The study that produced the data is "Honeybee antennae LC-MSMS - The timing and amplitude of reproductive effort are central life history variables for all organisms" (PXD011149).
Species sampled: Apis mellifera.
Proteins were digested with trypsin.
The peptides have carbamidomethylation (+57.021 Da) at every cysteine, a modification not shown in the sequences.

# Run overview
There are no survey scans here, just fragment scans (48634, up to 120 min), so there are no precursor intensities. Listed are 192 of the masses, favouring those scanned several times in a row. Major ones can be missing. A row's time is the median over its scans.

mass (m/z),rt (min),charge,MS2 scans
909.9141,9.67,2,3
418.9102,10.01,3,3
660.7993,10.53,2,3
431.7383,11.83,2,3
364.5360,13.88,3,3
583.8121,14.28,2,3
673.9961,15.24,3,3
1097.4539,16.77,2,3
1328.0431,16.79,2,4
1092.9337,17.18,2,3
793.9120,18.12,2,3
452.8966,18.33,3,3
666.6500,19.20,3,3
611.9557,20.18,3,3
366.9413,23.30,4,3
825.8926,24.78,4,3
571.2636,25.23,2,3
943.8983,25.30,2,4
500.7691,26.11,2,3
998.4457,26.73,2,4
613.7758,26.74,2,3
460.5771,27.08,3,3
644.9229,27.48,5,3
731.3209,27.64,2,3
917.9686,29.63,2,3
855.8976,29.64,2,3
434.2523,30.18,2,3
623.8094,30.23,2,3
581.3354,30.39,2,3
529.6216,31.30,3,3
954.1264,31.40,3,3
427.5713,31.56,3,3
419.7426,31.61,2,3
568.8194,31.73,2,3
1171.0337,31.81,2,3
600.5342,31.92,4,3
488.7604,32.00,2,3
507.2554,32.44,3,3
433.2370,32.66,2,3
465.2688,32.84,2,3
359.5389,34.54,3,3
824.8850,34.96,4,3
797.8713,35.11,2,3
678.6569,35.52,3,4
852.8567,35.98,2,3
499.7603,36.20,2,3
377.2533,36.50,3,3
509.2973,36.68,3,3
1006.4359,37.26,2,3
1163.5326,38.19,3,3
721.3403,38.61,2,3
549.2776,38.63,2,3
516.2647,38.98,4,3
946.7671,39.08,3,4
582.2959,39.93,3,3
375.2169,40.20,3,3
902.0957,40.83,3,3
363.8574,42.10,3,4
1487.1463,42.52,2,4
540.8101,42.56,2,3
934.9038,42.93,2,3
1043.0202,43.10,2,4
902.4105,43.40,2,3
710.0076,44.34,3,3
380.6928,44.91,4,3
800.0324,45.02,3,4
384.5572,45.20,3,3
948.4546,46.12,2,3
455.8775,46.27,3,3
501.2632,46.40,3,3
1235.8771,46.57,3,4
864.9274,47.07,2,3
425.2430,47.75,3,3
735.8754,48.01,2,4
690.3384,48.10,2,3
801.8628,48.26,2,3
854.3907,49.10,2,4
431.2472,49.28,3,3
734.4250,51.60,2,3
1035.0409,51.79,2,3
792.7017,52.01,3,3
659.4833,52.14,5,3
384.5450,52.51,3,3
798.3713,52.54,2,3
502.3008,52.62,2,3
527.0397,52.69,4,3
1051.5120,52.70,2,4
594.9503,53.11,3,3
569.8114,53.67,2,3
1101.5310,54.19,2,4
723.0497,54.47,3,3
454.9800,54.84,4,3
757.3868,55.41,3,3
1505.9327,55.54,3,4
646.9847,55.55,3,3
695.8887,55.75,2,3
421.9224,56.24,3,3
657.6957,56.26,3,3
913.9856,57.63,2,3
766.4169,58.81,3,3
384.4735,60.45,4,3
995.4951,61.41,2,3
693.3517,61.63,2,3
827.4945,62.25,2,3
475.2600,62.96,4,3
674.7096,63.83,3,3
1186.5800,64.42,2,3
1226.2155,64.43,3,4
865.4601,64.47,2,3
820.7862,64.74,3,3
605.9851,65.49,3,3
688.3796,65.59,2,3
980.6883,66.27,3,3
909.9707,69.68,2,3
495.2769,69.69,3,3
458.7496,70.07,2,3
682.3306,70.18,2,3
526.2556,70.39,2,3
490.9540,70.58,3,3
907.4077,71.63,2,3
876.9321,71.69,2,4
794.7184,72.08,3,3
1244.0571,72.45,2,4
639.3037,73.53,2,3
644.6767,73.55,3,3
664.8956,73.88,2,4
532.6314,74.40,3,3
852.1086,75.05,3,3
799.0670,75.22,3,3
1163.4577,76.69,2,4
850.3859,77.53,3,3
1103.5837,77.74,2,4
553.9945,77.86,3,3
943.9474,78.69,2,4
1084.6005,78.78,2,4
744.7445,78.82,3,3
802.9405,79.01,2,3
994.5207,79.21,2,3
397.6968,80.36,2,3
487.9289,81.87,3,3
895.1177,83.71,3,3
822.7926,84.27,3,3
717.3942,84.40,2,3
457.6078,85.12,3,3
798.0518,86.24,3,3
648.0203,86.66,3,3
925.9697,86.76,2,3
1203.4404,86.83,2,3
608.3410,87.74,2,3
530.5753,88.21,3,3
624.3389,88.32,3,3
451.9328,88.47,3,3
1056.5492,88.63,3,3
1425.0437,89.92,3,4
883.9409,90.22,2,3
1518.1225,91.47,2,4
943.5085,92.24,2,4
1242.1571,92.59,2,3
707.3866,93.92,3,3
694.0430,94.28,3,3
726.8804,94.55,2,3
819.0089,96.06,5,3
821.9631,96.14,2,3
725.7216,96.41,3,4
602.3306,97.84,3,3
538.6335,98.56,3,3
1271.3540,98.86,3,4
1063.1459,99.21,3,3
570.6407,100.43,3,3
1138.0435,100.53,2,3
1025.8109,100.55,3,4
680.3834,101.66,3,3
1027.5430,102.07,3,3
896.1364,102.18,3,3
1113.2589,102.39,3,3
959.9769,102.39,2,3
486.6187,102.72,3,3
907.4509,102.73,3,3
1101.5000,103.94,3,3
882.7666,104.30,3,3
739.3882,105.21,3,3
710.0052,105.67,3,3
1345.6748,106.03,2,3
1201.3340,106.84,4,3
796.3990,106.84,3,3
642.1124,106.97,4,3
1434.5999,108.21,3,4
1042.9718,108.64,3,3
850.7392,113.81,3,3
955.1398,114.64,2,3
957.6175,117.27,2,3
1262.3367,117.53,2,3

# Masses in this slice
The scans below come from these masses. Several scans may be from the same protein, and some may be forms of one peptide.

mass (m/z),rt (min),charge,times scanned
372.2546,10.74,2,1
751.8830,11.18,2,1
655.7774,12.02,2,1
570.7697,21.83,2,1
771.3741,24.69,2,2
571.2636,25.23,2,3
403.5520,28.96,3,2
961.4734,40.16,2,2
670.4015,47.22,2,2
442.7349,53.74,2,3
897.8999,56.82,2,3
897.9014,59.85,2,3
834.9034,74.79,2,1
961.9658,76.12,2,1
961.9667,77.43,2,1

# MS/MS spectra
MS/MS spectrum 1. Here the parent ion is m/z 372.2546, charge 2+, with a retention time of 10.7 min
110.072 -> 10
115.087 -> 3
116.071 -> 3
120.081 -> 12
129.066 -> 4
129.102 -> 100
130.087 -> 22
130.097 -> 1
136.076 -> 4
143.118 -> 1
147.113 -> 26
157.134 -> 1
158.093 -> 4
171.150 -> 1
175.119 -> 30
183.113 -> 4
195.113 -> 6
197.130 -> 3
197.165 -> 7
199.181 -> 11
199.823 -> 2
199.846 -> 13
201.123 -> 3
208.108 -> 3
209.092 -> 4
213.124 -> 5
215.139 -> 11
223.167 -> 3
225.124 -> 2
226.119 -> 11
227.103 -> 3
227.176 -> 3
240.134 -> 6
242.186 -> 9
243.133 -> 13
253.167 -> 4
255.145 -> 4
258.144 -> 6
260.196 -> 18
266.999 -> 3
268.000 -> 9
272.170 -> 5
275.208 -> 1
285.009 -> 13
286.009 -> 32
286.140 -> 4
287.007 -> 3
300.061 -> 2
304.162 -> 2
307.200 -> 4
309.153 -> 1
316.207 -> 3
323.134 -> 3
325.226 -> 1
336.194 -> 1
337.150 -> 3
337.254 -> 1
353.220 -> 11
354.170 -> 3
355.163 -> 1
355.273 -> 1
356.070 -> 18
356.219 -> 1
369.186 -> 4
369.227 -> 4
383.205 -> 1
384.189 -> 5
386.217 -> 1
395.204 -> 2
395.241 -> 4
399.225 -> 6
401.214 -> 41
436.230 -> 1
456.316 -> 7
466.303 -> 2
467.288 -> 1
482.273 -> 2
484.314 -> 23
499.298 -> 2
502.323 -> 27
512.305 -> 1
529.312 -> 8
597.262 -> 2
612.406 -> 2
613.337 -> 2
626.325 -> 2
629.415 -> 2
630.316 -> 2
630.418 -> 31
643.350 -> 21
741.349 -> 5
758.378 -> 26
Peptide call: not identified

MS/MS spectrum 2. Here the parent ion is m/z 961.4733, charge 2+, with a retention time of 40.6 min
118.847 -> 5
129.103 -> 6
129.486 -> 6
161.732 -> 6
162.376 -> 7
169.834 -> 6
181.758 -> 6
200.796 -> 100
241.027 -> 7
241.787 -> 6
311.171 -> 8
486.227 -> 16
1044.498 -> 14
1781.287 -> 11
Peptide call: ALDWIAAHPSKEDQNQV
Estimated confidence: toss-up
Protein: Cuticular protein 22 precursor (CPR22, A0A7M6UHC9), if the peptide is right
Assigned peaks: 486.227: b4, 1044.498: y9

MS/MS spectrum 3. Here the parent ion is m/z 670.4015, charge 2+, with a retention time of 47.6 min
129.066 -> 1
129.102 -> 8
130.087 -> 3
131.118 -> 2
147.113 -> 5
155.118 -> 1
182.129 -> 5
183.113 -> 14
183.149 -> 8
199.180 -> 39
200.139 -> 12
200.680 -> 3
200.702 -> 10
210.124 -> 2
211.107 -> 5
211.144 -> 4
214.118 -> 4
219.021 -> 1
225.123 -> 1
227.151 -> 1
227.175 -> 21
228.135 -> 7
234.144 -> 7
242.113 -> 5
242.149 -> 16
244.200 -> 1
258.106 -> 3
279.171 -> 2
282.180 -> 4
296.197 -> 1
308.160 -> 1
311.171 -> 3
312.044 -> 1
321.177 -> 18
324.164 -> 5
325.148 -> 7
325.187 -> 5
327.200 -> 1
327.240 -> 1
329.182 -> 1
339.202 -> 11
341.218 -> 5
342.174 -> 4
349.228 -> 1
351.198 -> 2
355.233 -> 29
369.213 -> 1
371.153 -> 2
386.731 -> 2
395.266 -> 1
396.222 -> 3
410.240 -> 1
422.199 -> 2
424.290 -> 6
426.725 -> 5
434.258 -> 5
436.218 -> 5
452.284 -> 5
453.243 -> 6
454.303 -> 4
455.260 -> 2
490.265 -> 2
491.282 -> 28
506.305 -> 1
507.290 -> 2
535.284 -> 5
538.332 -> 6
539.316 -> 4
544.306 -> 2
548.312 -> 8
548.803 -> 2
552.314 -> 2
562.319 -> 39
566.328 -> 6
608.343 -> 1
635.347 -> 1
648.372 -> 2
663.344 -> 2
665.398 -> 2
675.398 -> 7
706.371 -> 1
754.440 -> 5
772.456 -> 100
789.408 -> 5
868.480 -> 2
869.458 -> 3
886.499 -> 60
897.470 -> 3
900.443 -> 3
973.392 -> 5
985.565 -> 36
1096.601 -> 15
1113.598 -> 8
Peptide call: LLQVNPIAGISSK
Estimated confidence: near certain
Protein: Cytochrome c oxidase subunit 4 (412396, A0A7M7LQ69)
Assigned peaks: 129.066: int. AG, 129.102: y1-H2O, 130.087: y1-NH3, 147.113: y1, 183.149: int. PI-CO, 199.180: a2, 200.139: int. QV-CO, 211.144: int. PI, 214.118: int. VN, 227.175: b2, 228.135: int. QV, 234.144: y2, 242.149: int. LQ, 282.180: int. PIA, 311.171: int. VNP, 321.177: y3, 325.187: int. NPI, 327.240: a3, 329.182: int. AGIS, 339.202: int. PIAG, 341.218: int. LQV, 342.174: int. QVN, 355.233: b3, 386.731: y8²⁺, 396.222: int. NPIA, 434.258: y4, 452.284: int. PIAGI, 454.303: b4, 455.260: int. LQVN, 491.282: y5, 539.316: int. PIAGIS, 544.306: y6-H2O, 548.312: y11-H2O²⁺, 548.803: y11-NH3²⁺, 562.319: y6, 648.372: b6-NH3, 665.398: b6, 675.398: y7, 754.440: y8-H2O, 772.456: y8, 868.480: y9-H2O, 886.499: y9, 985.565: y10, 1096.601: y11-NH3

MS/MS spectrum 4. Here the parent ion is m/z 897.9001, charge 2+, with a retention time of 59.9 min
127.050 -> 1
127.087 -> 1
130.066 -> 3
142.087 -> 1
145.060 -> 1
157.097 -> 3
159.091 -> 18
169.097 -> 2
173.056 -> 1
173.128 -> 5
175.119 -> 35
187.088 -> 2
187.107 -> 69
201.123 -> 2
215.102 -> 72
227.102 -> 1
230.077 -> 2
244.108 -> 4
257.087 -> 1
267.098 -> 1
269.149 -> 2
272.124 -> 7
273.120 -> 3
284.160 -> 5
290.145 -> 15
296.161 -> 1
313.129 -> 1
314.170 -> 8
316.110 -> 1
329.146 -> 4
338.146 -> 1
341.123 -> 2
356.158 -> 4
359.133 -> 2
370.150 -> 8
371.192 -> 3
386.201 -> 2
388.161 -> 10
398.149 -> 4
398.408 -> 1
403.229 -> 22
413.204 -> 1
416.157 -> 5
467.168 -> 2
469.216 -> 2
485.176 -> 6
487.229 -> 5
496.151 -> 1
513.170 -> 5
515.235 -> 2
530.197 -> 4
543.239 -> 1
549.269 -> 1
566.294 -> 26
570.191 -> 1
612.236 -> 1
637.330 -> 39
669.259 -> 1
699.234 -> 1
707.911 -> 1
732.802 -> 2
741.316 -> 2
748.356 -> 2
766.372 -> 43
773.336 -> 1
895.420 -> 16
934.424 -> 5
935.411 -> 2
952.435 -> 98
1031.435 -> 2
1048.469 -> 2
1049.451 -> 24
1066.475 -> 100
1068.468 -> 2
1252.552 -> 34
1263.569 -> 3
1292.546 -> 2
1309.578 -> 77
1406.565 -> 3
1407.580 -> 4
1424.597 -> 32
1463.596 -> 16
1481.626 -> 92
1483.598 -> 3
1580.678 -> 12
Peptide call: DVVGN[+0.9840]GWNGEEAYLDR
Estimated confidence: near certain
Protein: Cytochrome c oxidase subunit 4 (412396, A0A7M7LQ69)
Assigned peaks: 145.060: int. GN[+0.9840]-CO, 157.097: int. VG, 159.091: imm W, 173.056: int. GN[+0.9840], 175.119: y1, 187.107: a2, 215.102: b2, 230.077: int. GN[+0.9840]G, 244.108: int. GW, 272.124: int. VGN[+0.9840], 273.120: y2-NH3, 290.145: y2, 296.161: b3-H2O, 314.170: b3, 316.110: int. GEE, 329.146: int. VGN[+0.9840]G, 359.133: int. N[+0.9840]GW, 371.192: b4, 386.201: y3-NH3, 403.229: y3, 416.157: int. GN[+0.9840]GW, 543.239: b6, 549.269: y4-NH3, 566.294: y4, 637.330: y5, 732.802: y13-NH3²⁺, 741.316: y13²⁺, 748.356: y6-H2O, 766.372: y6, 895.420: y7, 934.424: y8-H2O, 935.411: y8-NH3, 952.435: y8, 1048.469: y9-H2O, 1049.451: y9-NH3, 1066.475: y9, 1252.552: y10, 1292.546: y11-NH3, 1309.578: y11, 1407.580: y12-NH3, 1424.597: y12, 1481.626: y13

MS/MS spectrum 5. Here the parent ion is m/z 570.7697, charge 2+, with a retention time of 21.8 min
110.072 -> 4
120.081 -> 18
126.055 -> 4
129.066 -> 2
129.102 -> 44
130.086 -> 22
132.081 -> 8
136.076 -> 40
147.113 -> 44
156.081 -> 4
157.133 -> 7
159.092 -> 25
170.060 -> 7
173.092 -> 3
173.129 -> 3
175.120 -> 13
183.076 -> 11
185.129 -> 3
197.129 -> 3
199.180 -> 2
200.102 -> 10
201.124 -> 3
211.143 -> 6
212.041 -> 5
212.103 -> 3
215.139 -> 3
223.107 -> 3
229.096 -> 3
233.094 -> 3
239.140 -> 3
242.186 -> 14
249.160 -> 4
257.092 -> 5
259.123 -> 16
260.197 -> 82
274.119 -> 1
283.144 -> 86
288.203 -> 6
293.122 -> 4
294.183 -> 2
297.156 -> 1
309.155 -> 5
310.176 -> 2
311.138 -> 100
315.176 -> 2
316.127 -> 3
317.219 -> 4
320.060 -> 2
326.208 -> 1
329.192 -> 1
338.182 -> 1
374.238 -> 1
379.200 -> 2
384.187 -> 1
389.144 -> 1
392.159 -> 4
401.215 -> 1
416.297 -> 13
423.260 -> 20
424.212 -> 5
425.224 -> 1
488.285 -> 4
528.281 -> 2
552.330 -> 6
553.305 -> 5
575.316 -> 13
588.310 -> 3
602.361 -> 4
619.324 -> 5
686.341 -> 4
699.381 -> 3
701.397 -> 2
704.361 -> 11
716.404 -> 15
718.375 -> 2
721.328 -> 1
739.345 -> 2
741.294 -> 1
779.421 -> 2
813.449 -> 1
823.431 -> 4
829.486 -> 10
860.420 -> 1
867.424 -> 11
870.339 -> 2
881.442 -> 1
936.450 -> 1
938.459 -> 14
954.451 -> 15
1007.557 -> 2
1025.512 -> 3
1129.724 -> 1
Peptide call: WSYESGNGIK
Estimated confidence: near certain
Protein: Cuticular protein 22 precursor (CPR22, A0A7M6UHC9)
Assigned peaks: 129.102: y1-H2O, 130.086: y1-NH3, 136.076: imm Y, 147.113: y1, 159.092: imm W, 242.186: y2-H2O, 260.197: y2, 274.119: b2, 316.127: int. SGNG, 317.219: y3, 488.285: y5, 575.316: y6, 686.341: y7-H2O, 704.361: y7, 867.424: y8, 936.450: y9-H2O, 954.451: y9

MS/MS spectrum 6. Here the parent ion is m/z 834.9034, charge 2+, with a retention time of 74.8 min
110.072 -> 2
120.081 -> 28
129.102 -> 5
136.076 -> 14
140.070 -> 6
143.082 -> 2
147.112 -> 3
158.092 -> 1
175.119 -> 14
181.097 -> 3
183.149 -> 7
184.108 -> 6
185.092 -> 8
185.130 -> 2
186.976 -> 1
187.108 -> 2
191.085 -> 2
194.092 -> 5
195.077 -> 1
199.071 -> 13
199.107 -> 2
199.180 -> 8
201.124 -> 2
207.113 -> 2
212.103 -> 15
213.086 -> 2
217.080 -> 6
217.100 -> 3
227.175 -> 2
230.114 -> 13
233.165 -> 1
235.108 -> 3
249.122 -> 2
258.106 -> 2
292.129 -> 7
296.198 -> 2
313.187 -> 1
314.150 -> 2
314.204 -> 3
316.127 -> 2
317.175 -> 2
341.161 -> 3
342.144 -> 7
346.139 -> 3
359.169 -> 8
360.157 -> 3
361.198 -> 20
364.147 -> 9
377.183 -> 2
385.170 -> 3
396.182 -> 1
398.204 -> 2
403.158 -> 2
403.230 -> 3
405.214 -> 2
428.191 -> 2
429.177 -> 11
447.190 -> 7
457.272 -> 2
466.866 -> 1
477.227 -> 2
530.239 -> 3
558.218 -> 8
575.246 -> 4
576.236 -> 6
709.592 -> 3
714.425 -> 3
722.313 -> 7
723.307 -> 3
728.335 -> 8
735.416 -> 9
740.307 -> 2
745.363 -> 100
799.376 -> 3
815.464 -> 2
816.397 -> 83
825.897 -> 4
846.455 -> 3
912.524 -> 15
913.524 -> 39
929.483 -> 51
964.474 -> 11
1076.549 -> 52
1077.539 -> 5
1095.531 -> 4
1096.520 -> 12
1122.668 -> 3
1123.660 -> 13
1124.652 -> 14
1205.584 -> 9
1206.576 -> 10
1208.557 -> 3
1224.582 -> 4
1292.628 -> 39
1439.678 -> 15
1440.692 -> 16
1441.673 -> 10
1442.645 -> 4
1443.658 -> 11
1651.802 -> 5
Peptide call: QTFSEFLAPTGEWR
Estimated confidence: near certain
Protein: Cytochrome c oxidase subunit 4 (412396, A0A7M7LQ69)
Assigned peaks: 120.081: imm F, 158.092: y1-NH3, 175.119: y1, 181.097: int. PT-H2O, 199.071: int. SE-H2O, 199.107: int. PT, 207.113: int. FS-CO, 212.103: b2-H2O, 213.086: b2-NH3, 217.080: int. SE, 230.114: b2, 235.108: int. FS, 249.122: int. TF, 316.127: int. EW, 346.139: int. FSE-H2O, 359.169: b3-H2O, 360.157: b3-NH3, 361.198: y2, 364.147: int. FSE, 377.183: b3, 385.170: int. PTGE, 447.190: b4-NH3, 530.239: y4-NH3, 575.246: b5-H2O, 576.236: b5-NH3, 722.313: b6-H2O, 723.307: b6-NH3, 728.335: y6-NH3, 745.363: y6, 799.376: y7-NH3, 816.397: y7, 825.897: precursor-H2O²⁺, 929.483: y8, 1076.549: y9, 1205.584: y10, 1292.628: y11, 1439.678: y12, 1440.692: y12+i
Probably mixed in: IAQQYQLIYQEPIPTAQLVQR, charge 3, m/z 834.12; its peaks: 185.130: b2, 313.187: b3, 714.425: y6, 912.524: y8, 1122.668: y10

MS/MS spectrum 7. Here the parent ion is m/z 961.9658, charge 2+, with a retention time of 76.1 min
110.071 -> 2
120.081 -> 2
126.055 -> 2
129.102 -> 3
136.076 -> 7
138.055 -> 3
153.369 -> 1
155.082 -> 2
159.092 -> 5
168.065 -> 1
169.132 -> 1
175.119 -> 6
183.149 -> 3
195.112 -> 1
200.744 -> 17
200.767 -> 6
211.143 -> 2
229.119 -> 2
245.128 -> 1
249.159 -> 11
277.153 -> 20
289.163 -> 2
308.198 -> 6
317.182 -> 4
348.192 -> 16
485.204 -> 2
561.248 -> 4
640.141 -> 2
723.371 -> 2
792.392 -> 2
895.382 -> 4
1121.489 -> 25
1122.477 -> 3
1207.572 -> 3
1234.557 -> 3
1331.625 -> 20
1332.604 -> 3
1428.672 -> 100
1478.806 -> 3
Peptide call: IYAFPPLPESFNEENR
Estimated confidence: near certain
Protein: Cytochrome c oxidase subunit 4 (412396, A0A7M7LQ69)
Assigned peaks: 120.081: imm F, 136.076: imm Y, 175.119: y1, 183.149: int. PL-CO, 195.112: int. PP, 211.143: int. PL, 245.128: int. FP, 249.159: a2, 277.153: b2, 289.163: y2, 308.198: int. PPL, 348.192: b3, 561.248: y9²⁺, 895.382: y7, 1121.489: y9, 1234.557: y10, 1331.625: y11, 1428.672: y12

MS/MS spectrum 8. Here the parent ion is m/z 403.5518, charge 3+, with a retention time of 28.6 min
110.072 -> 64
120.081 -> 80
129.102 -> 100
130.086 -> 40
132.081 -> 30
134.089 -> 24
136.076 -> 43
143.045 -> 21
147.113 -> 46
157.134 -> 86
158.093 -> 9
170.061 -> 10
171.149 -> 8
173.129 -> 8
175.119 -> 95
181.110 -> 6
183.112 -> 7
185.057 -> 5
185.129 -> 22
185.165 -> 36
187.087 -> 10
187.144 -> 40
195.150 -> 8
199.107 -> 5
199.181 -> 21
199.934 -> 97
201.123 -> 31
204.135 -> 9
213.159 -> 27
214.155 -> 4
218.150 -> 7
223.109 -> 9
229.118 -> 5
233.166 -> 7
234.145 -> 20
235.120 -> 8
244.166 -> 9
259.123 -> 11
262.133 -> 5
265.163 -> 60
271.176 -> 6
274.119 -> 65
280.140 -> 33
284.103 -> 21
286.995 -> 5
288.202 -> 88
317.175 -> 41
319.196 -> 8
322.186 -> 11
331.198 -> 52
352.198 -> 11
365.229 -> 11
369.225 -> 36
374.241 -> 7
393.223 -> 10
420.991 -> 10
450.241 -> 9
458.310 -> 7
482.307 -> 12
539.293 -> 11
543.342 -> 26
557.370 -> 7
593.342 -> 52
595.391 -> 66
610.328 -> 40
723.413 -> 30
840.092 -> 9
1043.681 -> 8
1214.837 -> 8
Peptide call: ALDWIAAHPSK
Estimated confidence: near certain
Protein: Cuticular protein 22 precursor (CPR22, A0A7M6UHC9)
Assigned peaks: 110.072: imm H, 129.102: y1-H2O, 130.086: y1-NH3, 147.113: y1, 157.134: a2, 185.129: b2, 234.145: y2, 280.140: int. AAH, 331.198: y3, 393.223: int. IAAH, 450.241: y4-H2O, 539.293: y5, 610.328: y6, 723.413: y7

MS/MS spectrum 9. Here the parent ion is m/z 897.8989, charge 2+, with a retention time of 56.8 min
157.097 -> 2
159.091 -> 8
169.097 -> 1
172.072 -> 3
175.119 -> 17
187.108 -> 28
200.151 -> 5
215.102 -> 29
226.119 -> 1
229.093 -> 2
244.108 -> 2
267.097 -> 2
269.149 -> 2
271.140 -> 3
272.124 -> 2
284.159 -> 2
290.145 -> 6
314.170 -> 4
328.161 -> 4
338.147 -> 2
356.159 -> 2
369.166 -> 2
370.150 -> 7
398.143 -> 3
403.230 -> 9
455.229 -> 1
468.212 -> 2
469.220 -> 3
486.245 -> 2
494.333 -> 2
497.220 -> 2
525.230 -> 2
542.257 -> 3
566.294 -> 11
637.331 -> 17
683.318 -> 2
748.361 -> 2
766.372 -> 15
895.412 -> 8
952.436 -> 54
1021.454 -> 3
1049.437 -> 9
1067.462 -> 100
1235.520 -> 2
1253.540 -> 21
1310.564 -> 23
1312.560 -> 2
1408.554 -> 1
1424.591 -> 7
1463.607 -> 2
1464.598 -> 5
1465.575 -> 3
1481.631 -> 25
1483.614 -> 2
Same precursor as scan 4, but 3 min earlier. A modification may sit on another residue here, which would move the fragments between the two sites. Shared peaks include that scan's y2, y3, y4, y5, y6, y7, y8 and y13.
Peptide call: DVVGNGWN[+0.9840]GEEAYLDR
Estimated confidence: near certain
Protein: Cytochrome c oxidase subunit 4 (412396, A0A7M7LQ69)
Assigned peaks: 157.097: int. VG, 159.091: imm W, 172.072: int. GN, 175.119: y1, 187.108: a2, 215.102: b2, 229.093: int. GNG, 244.108: int. GW, 271.140: int. VGN, 290.145: y2, 314.170: b3, 328.161: int. VGNG, 403.230: y3, 468.212: b5-NH3, 525.230: b6-NH3, 542.257: b6, 566.294: y4, 637.331: y5, 748.361: y6-H2O, 766.372: y6, 895.412: y7, 952.436: y8, 1067.462: y9, 1253.540: y10, 1310.564: y11, 1463.607: y13-H2O, 1464.598: y13-NH3, 1481.631: y13

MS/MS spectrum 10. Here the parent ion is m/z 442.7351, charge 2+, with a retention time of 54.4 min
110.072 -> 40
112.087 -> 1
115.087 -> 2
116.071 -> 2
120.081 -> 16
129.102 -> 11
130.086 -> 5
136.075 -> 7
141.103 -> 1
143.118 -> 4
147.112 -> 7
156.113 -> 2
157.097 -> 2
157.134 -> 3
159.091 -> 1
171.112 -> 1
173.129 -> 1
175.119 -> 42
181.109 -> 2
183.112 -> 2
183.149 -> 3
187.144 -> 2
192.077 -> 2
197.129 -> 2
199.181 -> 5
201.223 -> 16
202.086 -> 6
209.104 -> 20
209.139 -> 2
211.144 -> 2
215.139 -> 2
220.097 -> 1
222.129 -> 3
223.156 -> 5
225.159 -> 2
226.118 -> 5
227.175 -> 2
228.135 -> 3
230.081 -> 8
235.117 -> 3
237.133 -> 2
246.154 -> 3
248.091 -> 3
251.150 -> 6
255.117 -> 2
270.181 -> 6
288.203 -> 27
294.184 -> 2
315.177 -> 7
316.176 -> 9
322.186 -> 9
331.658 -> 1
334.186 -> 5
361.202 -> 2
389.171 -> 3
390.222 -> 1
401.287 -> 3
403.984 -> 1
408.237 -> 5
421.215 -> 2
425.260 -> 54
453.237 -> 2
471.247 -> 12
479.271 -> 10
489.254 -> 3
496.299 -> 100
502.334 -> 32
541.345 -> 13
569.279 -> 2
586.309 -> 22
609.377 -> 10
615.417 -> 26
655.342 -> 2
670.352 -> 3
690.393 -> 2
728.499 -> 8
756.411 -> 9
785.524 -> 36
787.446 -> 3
Peptide call: no peptide assigned
Several fragments fit a peptide of similar m/z: VGLITILR, charge 2, m/z 442.80; its peaks: 157.097: b2, 175.119: y1, 270.181: b3, 288.203: y2, 401.287: y3, 502.334: y4, 615.417: y5, 728.499: y6, 785.524: y7

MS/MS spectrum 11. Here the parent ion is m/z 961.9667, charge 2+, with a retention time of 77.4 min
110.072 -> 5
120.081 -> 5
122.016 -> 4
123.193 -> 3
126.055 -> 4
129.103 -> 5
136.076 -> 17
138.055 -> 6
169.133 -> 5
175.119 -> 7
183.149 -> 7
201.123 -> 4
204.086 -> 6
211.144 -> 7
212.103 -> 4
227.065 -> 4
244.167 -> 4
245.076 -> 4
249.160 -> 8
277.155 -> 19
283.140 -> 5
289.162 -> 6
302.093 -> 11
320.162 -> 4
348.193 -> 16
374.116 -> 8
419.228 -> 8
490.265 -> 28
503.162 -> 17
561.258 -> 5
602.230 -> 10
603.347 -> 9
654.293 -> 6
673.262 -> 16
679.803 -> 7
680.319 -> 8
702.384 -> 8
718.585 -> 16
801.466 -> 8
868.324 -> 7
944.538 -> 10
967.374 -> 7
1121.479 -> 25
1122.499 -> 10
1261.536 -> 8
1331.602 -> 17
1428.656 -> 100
The same precursor as scan 7. The peaks in common include scan 7's b2, b3, y1, y2, y9, y9²⁺, y11 and y12.
Peptide call: IYAFPPLPESFNEENR
Estimated confidence: very likely
Protein: Cytochrome c oxidase subunit 4 (412396, A0A7M7LQ69)
Assigned peaks: 120.081: imm F, 136.076: imm Y, 175.119: y1, 183.149: int. PL-CO, 211.144: int. PL, 249.160: a2, 277.155: b2, 289.162: y2, 348.193: b3, 561.258: y9²⁺, 1121.479: y9, 1331.602: y11, 1428.656: y12

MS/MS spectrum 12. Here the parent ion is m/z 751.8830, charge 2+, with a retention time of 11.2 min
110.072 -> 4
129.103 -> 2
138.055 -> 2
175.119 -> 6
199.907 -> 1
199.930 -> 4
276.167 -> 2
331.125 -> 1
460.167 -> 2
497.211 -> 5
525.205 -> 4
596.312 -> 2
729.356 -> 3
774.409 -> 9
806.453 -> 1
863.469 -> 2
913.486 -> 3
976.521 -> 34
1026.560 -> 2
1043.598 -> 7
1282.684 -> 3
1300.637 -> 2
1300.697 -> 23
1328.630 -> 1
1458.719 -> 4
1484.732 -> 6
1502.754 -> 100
Peptide call: SDQEIRPNTSTVR
Estimated confidence: very likely
Protein: Serine/threonine-protein kinase 10-A isoform X1 (LOC408519, A0A7M7IWN6)
Assigned peaks: 175.119: y1, 331.125: b3, 460.167: b4, 729.356: b6, 774.409: y7, 913.486: y8-NH3, 1026.560: y9-NH3, 1043.598: y9, 1282.684: y11-H2O, 1300.697: y11, 1502.754: precursor

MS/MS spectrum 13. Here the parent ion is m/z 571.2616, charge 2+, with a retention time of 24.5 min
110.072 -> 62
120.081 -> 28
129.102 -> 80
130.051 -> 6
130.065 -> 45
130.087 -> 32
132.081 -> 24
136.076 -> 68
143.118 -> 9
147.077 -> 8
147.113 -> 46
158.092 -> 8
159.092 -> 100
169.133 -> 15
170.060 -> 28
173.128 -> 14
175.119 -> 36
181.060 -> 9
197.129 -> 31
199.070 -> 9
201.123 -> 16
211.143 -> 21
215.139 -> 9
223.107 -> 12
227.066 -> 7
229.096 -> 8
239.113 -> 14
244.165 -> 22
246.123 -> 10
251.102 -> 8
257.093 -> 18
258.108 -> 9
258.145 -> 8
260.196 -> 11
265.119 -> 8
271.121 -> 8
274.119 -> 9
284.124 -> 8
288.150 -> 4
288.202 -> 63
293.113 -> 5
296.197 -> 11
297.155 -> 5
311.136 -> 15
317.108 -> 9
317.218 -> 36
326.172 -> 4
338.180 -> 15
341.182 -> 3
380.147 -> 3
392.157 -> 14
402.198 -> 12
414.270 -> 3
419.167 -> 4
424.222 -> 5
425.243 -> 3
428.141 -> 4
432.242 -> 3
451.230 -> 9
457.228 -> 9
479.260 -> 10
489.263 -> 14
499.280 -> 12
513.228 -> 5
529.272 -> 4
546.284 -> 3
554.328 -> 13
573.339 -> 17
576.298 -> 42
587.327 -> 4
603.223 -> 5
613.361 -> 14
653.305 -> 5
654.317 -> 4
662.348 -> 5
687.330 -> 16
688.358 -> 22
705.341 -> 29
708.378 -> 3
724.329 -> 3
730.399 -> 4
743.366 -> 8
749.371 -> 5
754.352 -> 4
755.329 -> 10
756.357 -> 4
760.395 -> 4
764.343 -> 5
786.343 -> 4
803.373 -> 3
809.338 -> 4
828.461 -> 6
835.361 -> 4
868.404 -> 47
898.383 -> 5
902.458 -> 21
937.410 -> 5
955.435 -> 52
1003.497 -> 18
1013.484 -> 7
Against scan 5, the neutral mass is about 0.98 Da heavier. Shared peaks include that scan's b2, y1, y2 and y3. Shifted by that mass: that scan's y5 to 489.263, y6 to 576.298, y7 to 705.341, y8 to 868.404, y9 to 955.435.
Peptide call: WSYESGN[+0.9840]GIK
Estimated confidence: near certain
Protein: Cuticular protein 22 precursor (CPR22, A0A7M6UHC9)
Assigned peaks: 129.102: y1-H2O, 130.087: y1-NH3, 136.076: imm Y, 147.113: y1, 159.092: imm W, 246.123: a2, 260.196: y2, 274.119: b2, 317.108: int. SGN[+0.9840]G, 317.218: y3, 380.147: int. SYE, 419.167: b3-H2O, 432.242: y4, 489.263: y5, 576.298: y6, 687.330: y7-H2O, 705.341: y7, 868.404: y8, 955.435: y9

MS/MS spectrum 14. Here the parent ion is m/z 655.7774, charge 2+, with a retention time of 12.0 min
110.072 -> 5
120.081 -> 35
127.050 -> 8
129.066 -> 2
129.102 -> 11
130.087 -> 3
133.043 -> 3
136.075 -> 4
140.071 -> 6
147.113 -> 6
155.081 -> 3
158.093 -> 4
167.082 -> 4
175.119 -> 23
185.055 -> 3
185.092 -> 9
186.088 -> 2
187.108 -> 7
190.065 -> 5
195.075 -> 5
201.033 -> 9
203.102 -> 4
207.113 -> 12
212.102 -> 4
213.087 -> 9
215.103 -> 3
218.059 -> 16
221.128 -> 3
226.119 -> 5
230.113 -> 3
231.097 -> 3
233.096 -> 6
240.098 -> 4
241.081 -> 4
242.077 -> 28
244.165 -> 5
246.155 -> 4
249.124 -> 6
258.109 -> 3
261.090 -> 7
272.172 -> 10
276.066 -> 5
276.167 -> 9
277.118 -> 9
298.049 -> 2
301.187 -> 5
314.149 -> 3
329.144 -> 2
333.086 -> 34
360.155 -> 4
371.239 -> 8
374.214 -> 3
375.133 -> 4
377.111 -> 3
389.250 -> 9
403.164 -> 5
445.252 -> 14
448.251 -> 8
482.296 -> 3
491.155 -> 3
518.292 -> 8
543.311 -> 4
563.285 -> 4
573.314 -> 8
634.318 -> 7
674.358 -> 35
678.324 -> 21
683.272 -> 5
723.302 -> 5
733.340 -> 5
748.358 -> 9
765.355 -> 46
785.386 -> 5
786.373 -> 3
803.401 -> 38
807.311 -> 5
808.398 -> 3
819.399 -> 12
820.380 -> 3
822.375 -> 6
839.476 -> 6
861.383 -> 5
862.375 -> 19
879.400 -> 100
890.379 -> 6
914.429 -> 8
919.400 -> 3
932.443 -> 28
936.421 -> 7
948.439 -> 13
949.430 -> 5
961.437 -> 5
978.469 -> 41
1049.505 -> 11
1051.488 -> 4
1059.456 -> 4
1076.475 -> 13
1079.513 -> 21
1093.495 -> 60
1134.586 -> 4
Peptide call: GCDVNSCEITR
Estimated confidence: near certain
Protein: Coronin (412080, A0A7M7GZA0)
Assigned peaks: 133.043: imm C(cam), 158.093: y1-NH3, 175.119: y1, 187.108: int. DV-CO, 190.065: a2, 215.103: int. DV, 218.059: b2, 276.066: int. CD, 276.167: y2, 329.144: int. DVN, 333.086: b3, 371.239: y3-H2O, 375.133: int. CDV, 377.111: int. SCE, 389.250: y3, 403.164: int. CEI, 491.155: int. NSCE, 518.292: y4, 678.324: y5, 765.355: y6, 861.383: y7-H2O, 862.375: y7-NH3, 879.400: y7, 961.437: y8-NH3, 978.469: y8, 1076.475: y9-NH3, 1093.495: y9

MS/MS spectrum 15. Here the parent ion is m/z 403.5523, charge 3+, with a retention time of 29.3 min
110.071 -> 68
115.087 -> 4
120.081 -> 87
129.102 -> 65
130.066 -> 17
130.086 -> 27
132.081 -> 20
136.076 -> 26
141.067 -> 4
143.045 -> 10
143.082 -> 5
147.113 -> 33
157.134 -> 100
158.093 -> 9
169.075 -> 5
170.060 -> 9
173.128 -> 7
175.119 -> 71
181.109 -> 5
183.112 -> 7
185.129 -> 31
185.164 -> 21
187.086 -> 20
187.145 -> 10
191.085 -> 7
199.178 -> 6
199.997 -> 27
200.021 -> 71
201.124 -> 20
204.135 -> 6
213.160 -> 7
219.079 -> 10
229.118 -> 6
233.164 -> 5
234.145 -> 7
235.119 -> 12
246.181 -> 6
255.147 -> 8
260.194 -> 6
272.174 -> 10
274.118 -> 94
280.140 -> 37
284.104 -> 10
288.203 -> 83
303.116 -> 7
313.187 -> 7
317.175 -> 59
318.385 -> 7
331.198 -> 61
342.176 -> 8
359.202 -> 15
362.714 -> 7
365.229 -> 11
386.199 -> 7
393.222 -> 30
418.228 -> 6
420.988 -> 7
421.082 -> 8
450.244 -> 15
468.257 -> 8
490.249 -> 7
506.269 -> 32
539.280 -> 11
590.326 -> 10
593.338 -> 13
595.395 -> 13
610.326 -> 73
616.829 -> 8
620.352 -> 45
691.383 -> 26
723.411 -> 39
Same precursor as scan 8. Shared peaks include scan 8's b2, y1, y2, y3, y6 and y7.
Peptide call: ALDWIAAHPSK
Estimated confidence: near certain
Protein: Cuticular protein 22 precursor (CPR22, A0A7M6UHC9)
Assigned peaks: 110.071: imm H, 129.102: y1-H2O, 130.086: y1-NH3, 147.113: y1, 157.134: a2, 185.129: b2, 234.145: y2, 280.140: int. AAH, 313.187: y3-H2O, 331.198: y3, 342.176: y9³⁺, 393.222: int. IAAH, 450.244: y4-H2O, 468.257: y4, 610.326: y6, 723.411: y7

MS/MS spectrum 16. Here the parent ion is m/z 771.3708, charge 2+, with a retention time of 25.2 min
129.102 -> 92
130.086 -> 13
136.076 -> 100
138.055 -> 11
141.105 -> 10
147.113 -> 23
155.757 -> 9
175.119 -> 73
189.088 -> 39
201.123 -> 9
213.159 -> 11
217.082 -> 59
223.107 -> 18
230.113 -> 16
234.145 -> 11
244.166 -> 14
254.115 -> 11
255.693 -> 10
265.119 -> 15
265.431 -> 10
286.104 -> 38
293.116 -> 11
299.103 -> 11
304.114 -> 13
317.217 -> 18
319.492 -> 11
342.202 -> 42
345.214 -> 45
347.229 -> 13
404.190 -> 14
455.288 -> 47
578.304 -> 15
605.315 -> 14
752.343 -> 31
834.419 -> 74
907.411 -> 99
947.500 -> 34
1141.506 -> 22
Peptide call: SESYQITQEELSK
Estimated confidence: near certain
Protein: Sestrin-1 isoform X1 (411048, A0A7M7LQM9)
Assigned peaks: 129.102: y1-H2O, 130.086: y1-NH3, 136.076: imm Y, 147.113: y1, 189.088: a2, 217.082: b2, 234.145: y2, 286.104: b3-H2O, 304.114: b3, 347.229: y3, 605.315: y5, 834.419: y7, 947.500: y8

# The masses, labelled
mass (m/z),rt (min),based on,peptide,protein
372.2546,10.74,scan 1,unknown,-
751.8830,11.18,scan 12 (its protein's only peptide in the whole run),SDQEIRPNTSTVR,Serine/threonine-protein kinase 10-A isoform X1 (A0A7M7IWN6) (rests on one peptide)
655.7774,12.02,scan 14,GCDVNSCEITR,Coronin (A0A7M7GZA0)
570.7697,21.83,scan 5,WSYESGNGIK,CPR22
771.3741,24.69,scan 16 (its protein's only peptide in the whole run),SESYQITQEELSK,Sestrin-1 isoform X1 (A0A7M7LQM9) (rests on one peptide)
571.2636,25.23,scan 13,WSYESGN[+0.9840]GIK,CPR22
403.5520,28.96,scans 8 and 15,ALDWIAAHPSK,CPR22
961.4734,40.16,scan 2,ALDWIAAHPSKEDQNQV (uncertain),"CPR22, if the peptide is right"
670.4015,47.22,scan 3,LLQVNPIAGISSK,Cytochrome c oxidase subunit 4 (A0A7M7LQ69)
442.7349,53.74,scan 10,unknown,-
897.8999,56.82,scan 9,DVVGNGWN[+0.9840]GEEAYLDR,Cytochrome c oxidase subunit 4 (A0A7M7LQ69)
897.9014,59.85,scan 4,DVVGN[+0.9840]GWNGEEAYLDR,Cytochrome c oxidase subunit 4 (A0A7M7LQ69)
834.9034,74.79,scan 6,QTFSEFLAPTGEWR,Cytochrome c oxidase subunit 4 (A0A7M7LQ69)
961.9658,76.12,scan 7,IYAFPPLPESFNEENR,Cytochrome c oxidase subunit 4 (A0A7M7LQ69)
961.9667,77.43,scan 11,IYAFPPLPESFNEENR,Cytochrome c oxidase subunit 4 (A0A7M7LQ69)

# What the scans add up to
- Scans 3, 4, 6, 7, 9 and 11: 4 peptides of Cytochrome c oxidase subunit 4 (412396, A0A7M7LQ69). These scans cover residues 35-50, 96-109, 131-146 and 155-167 of its 168 residues.
- Scans 5, 8, 13 and 15: 2 peptides of Cuticular protein 22 precursor (CPR22, A0A7M6UHC9). These scans cover residues 42-51 and 115-125 of its 131 residues. Scan 2 may belong here too.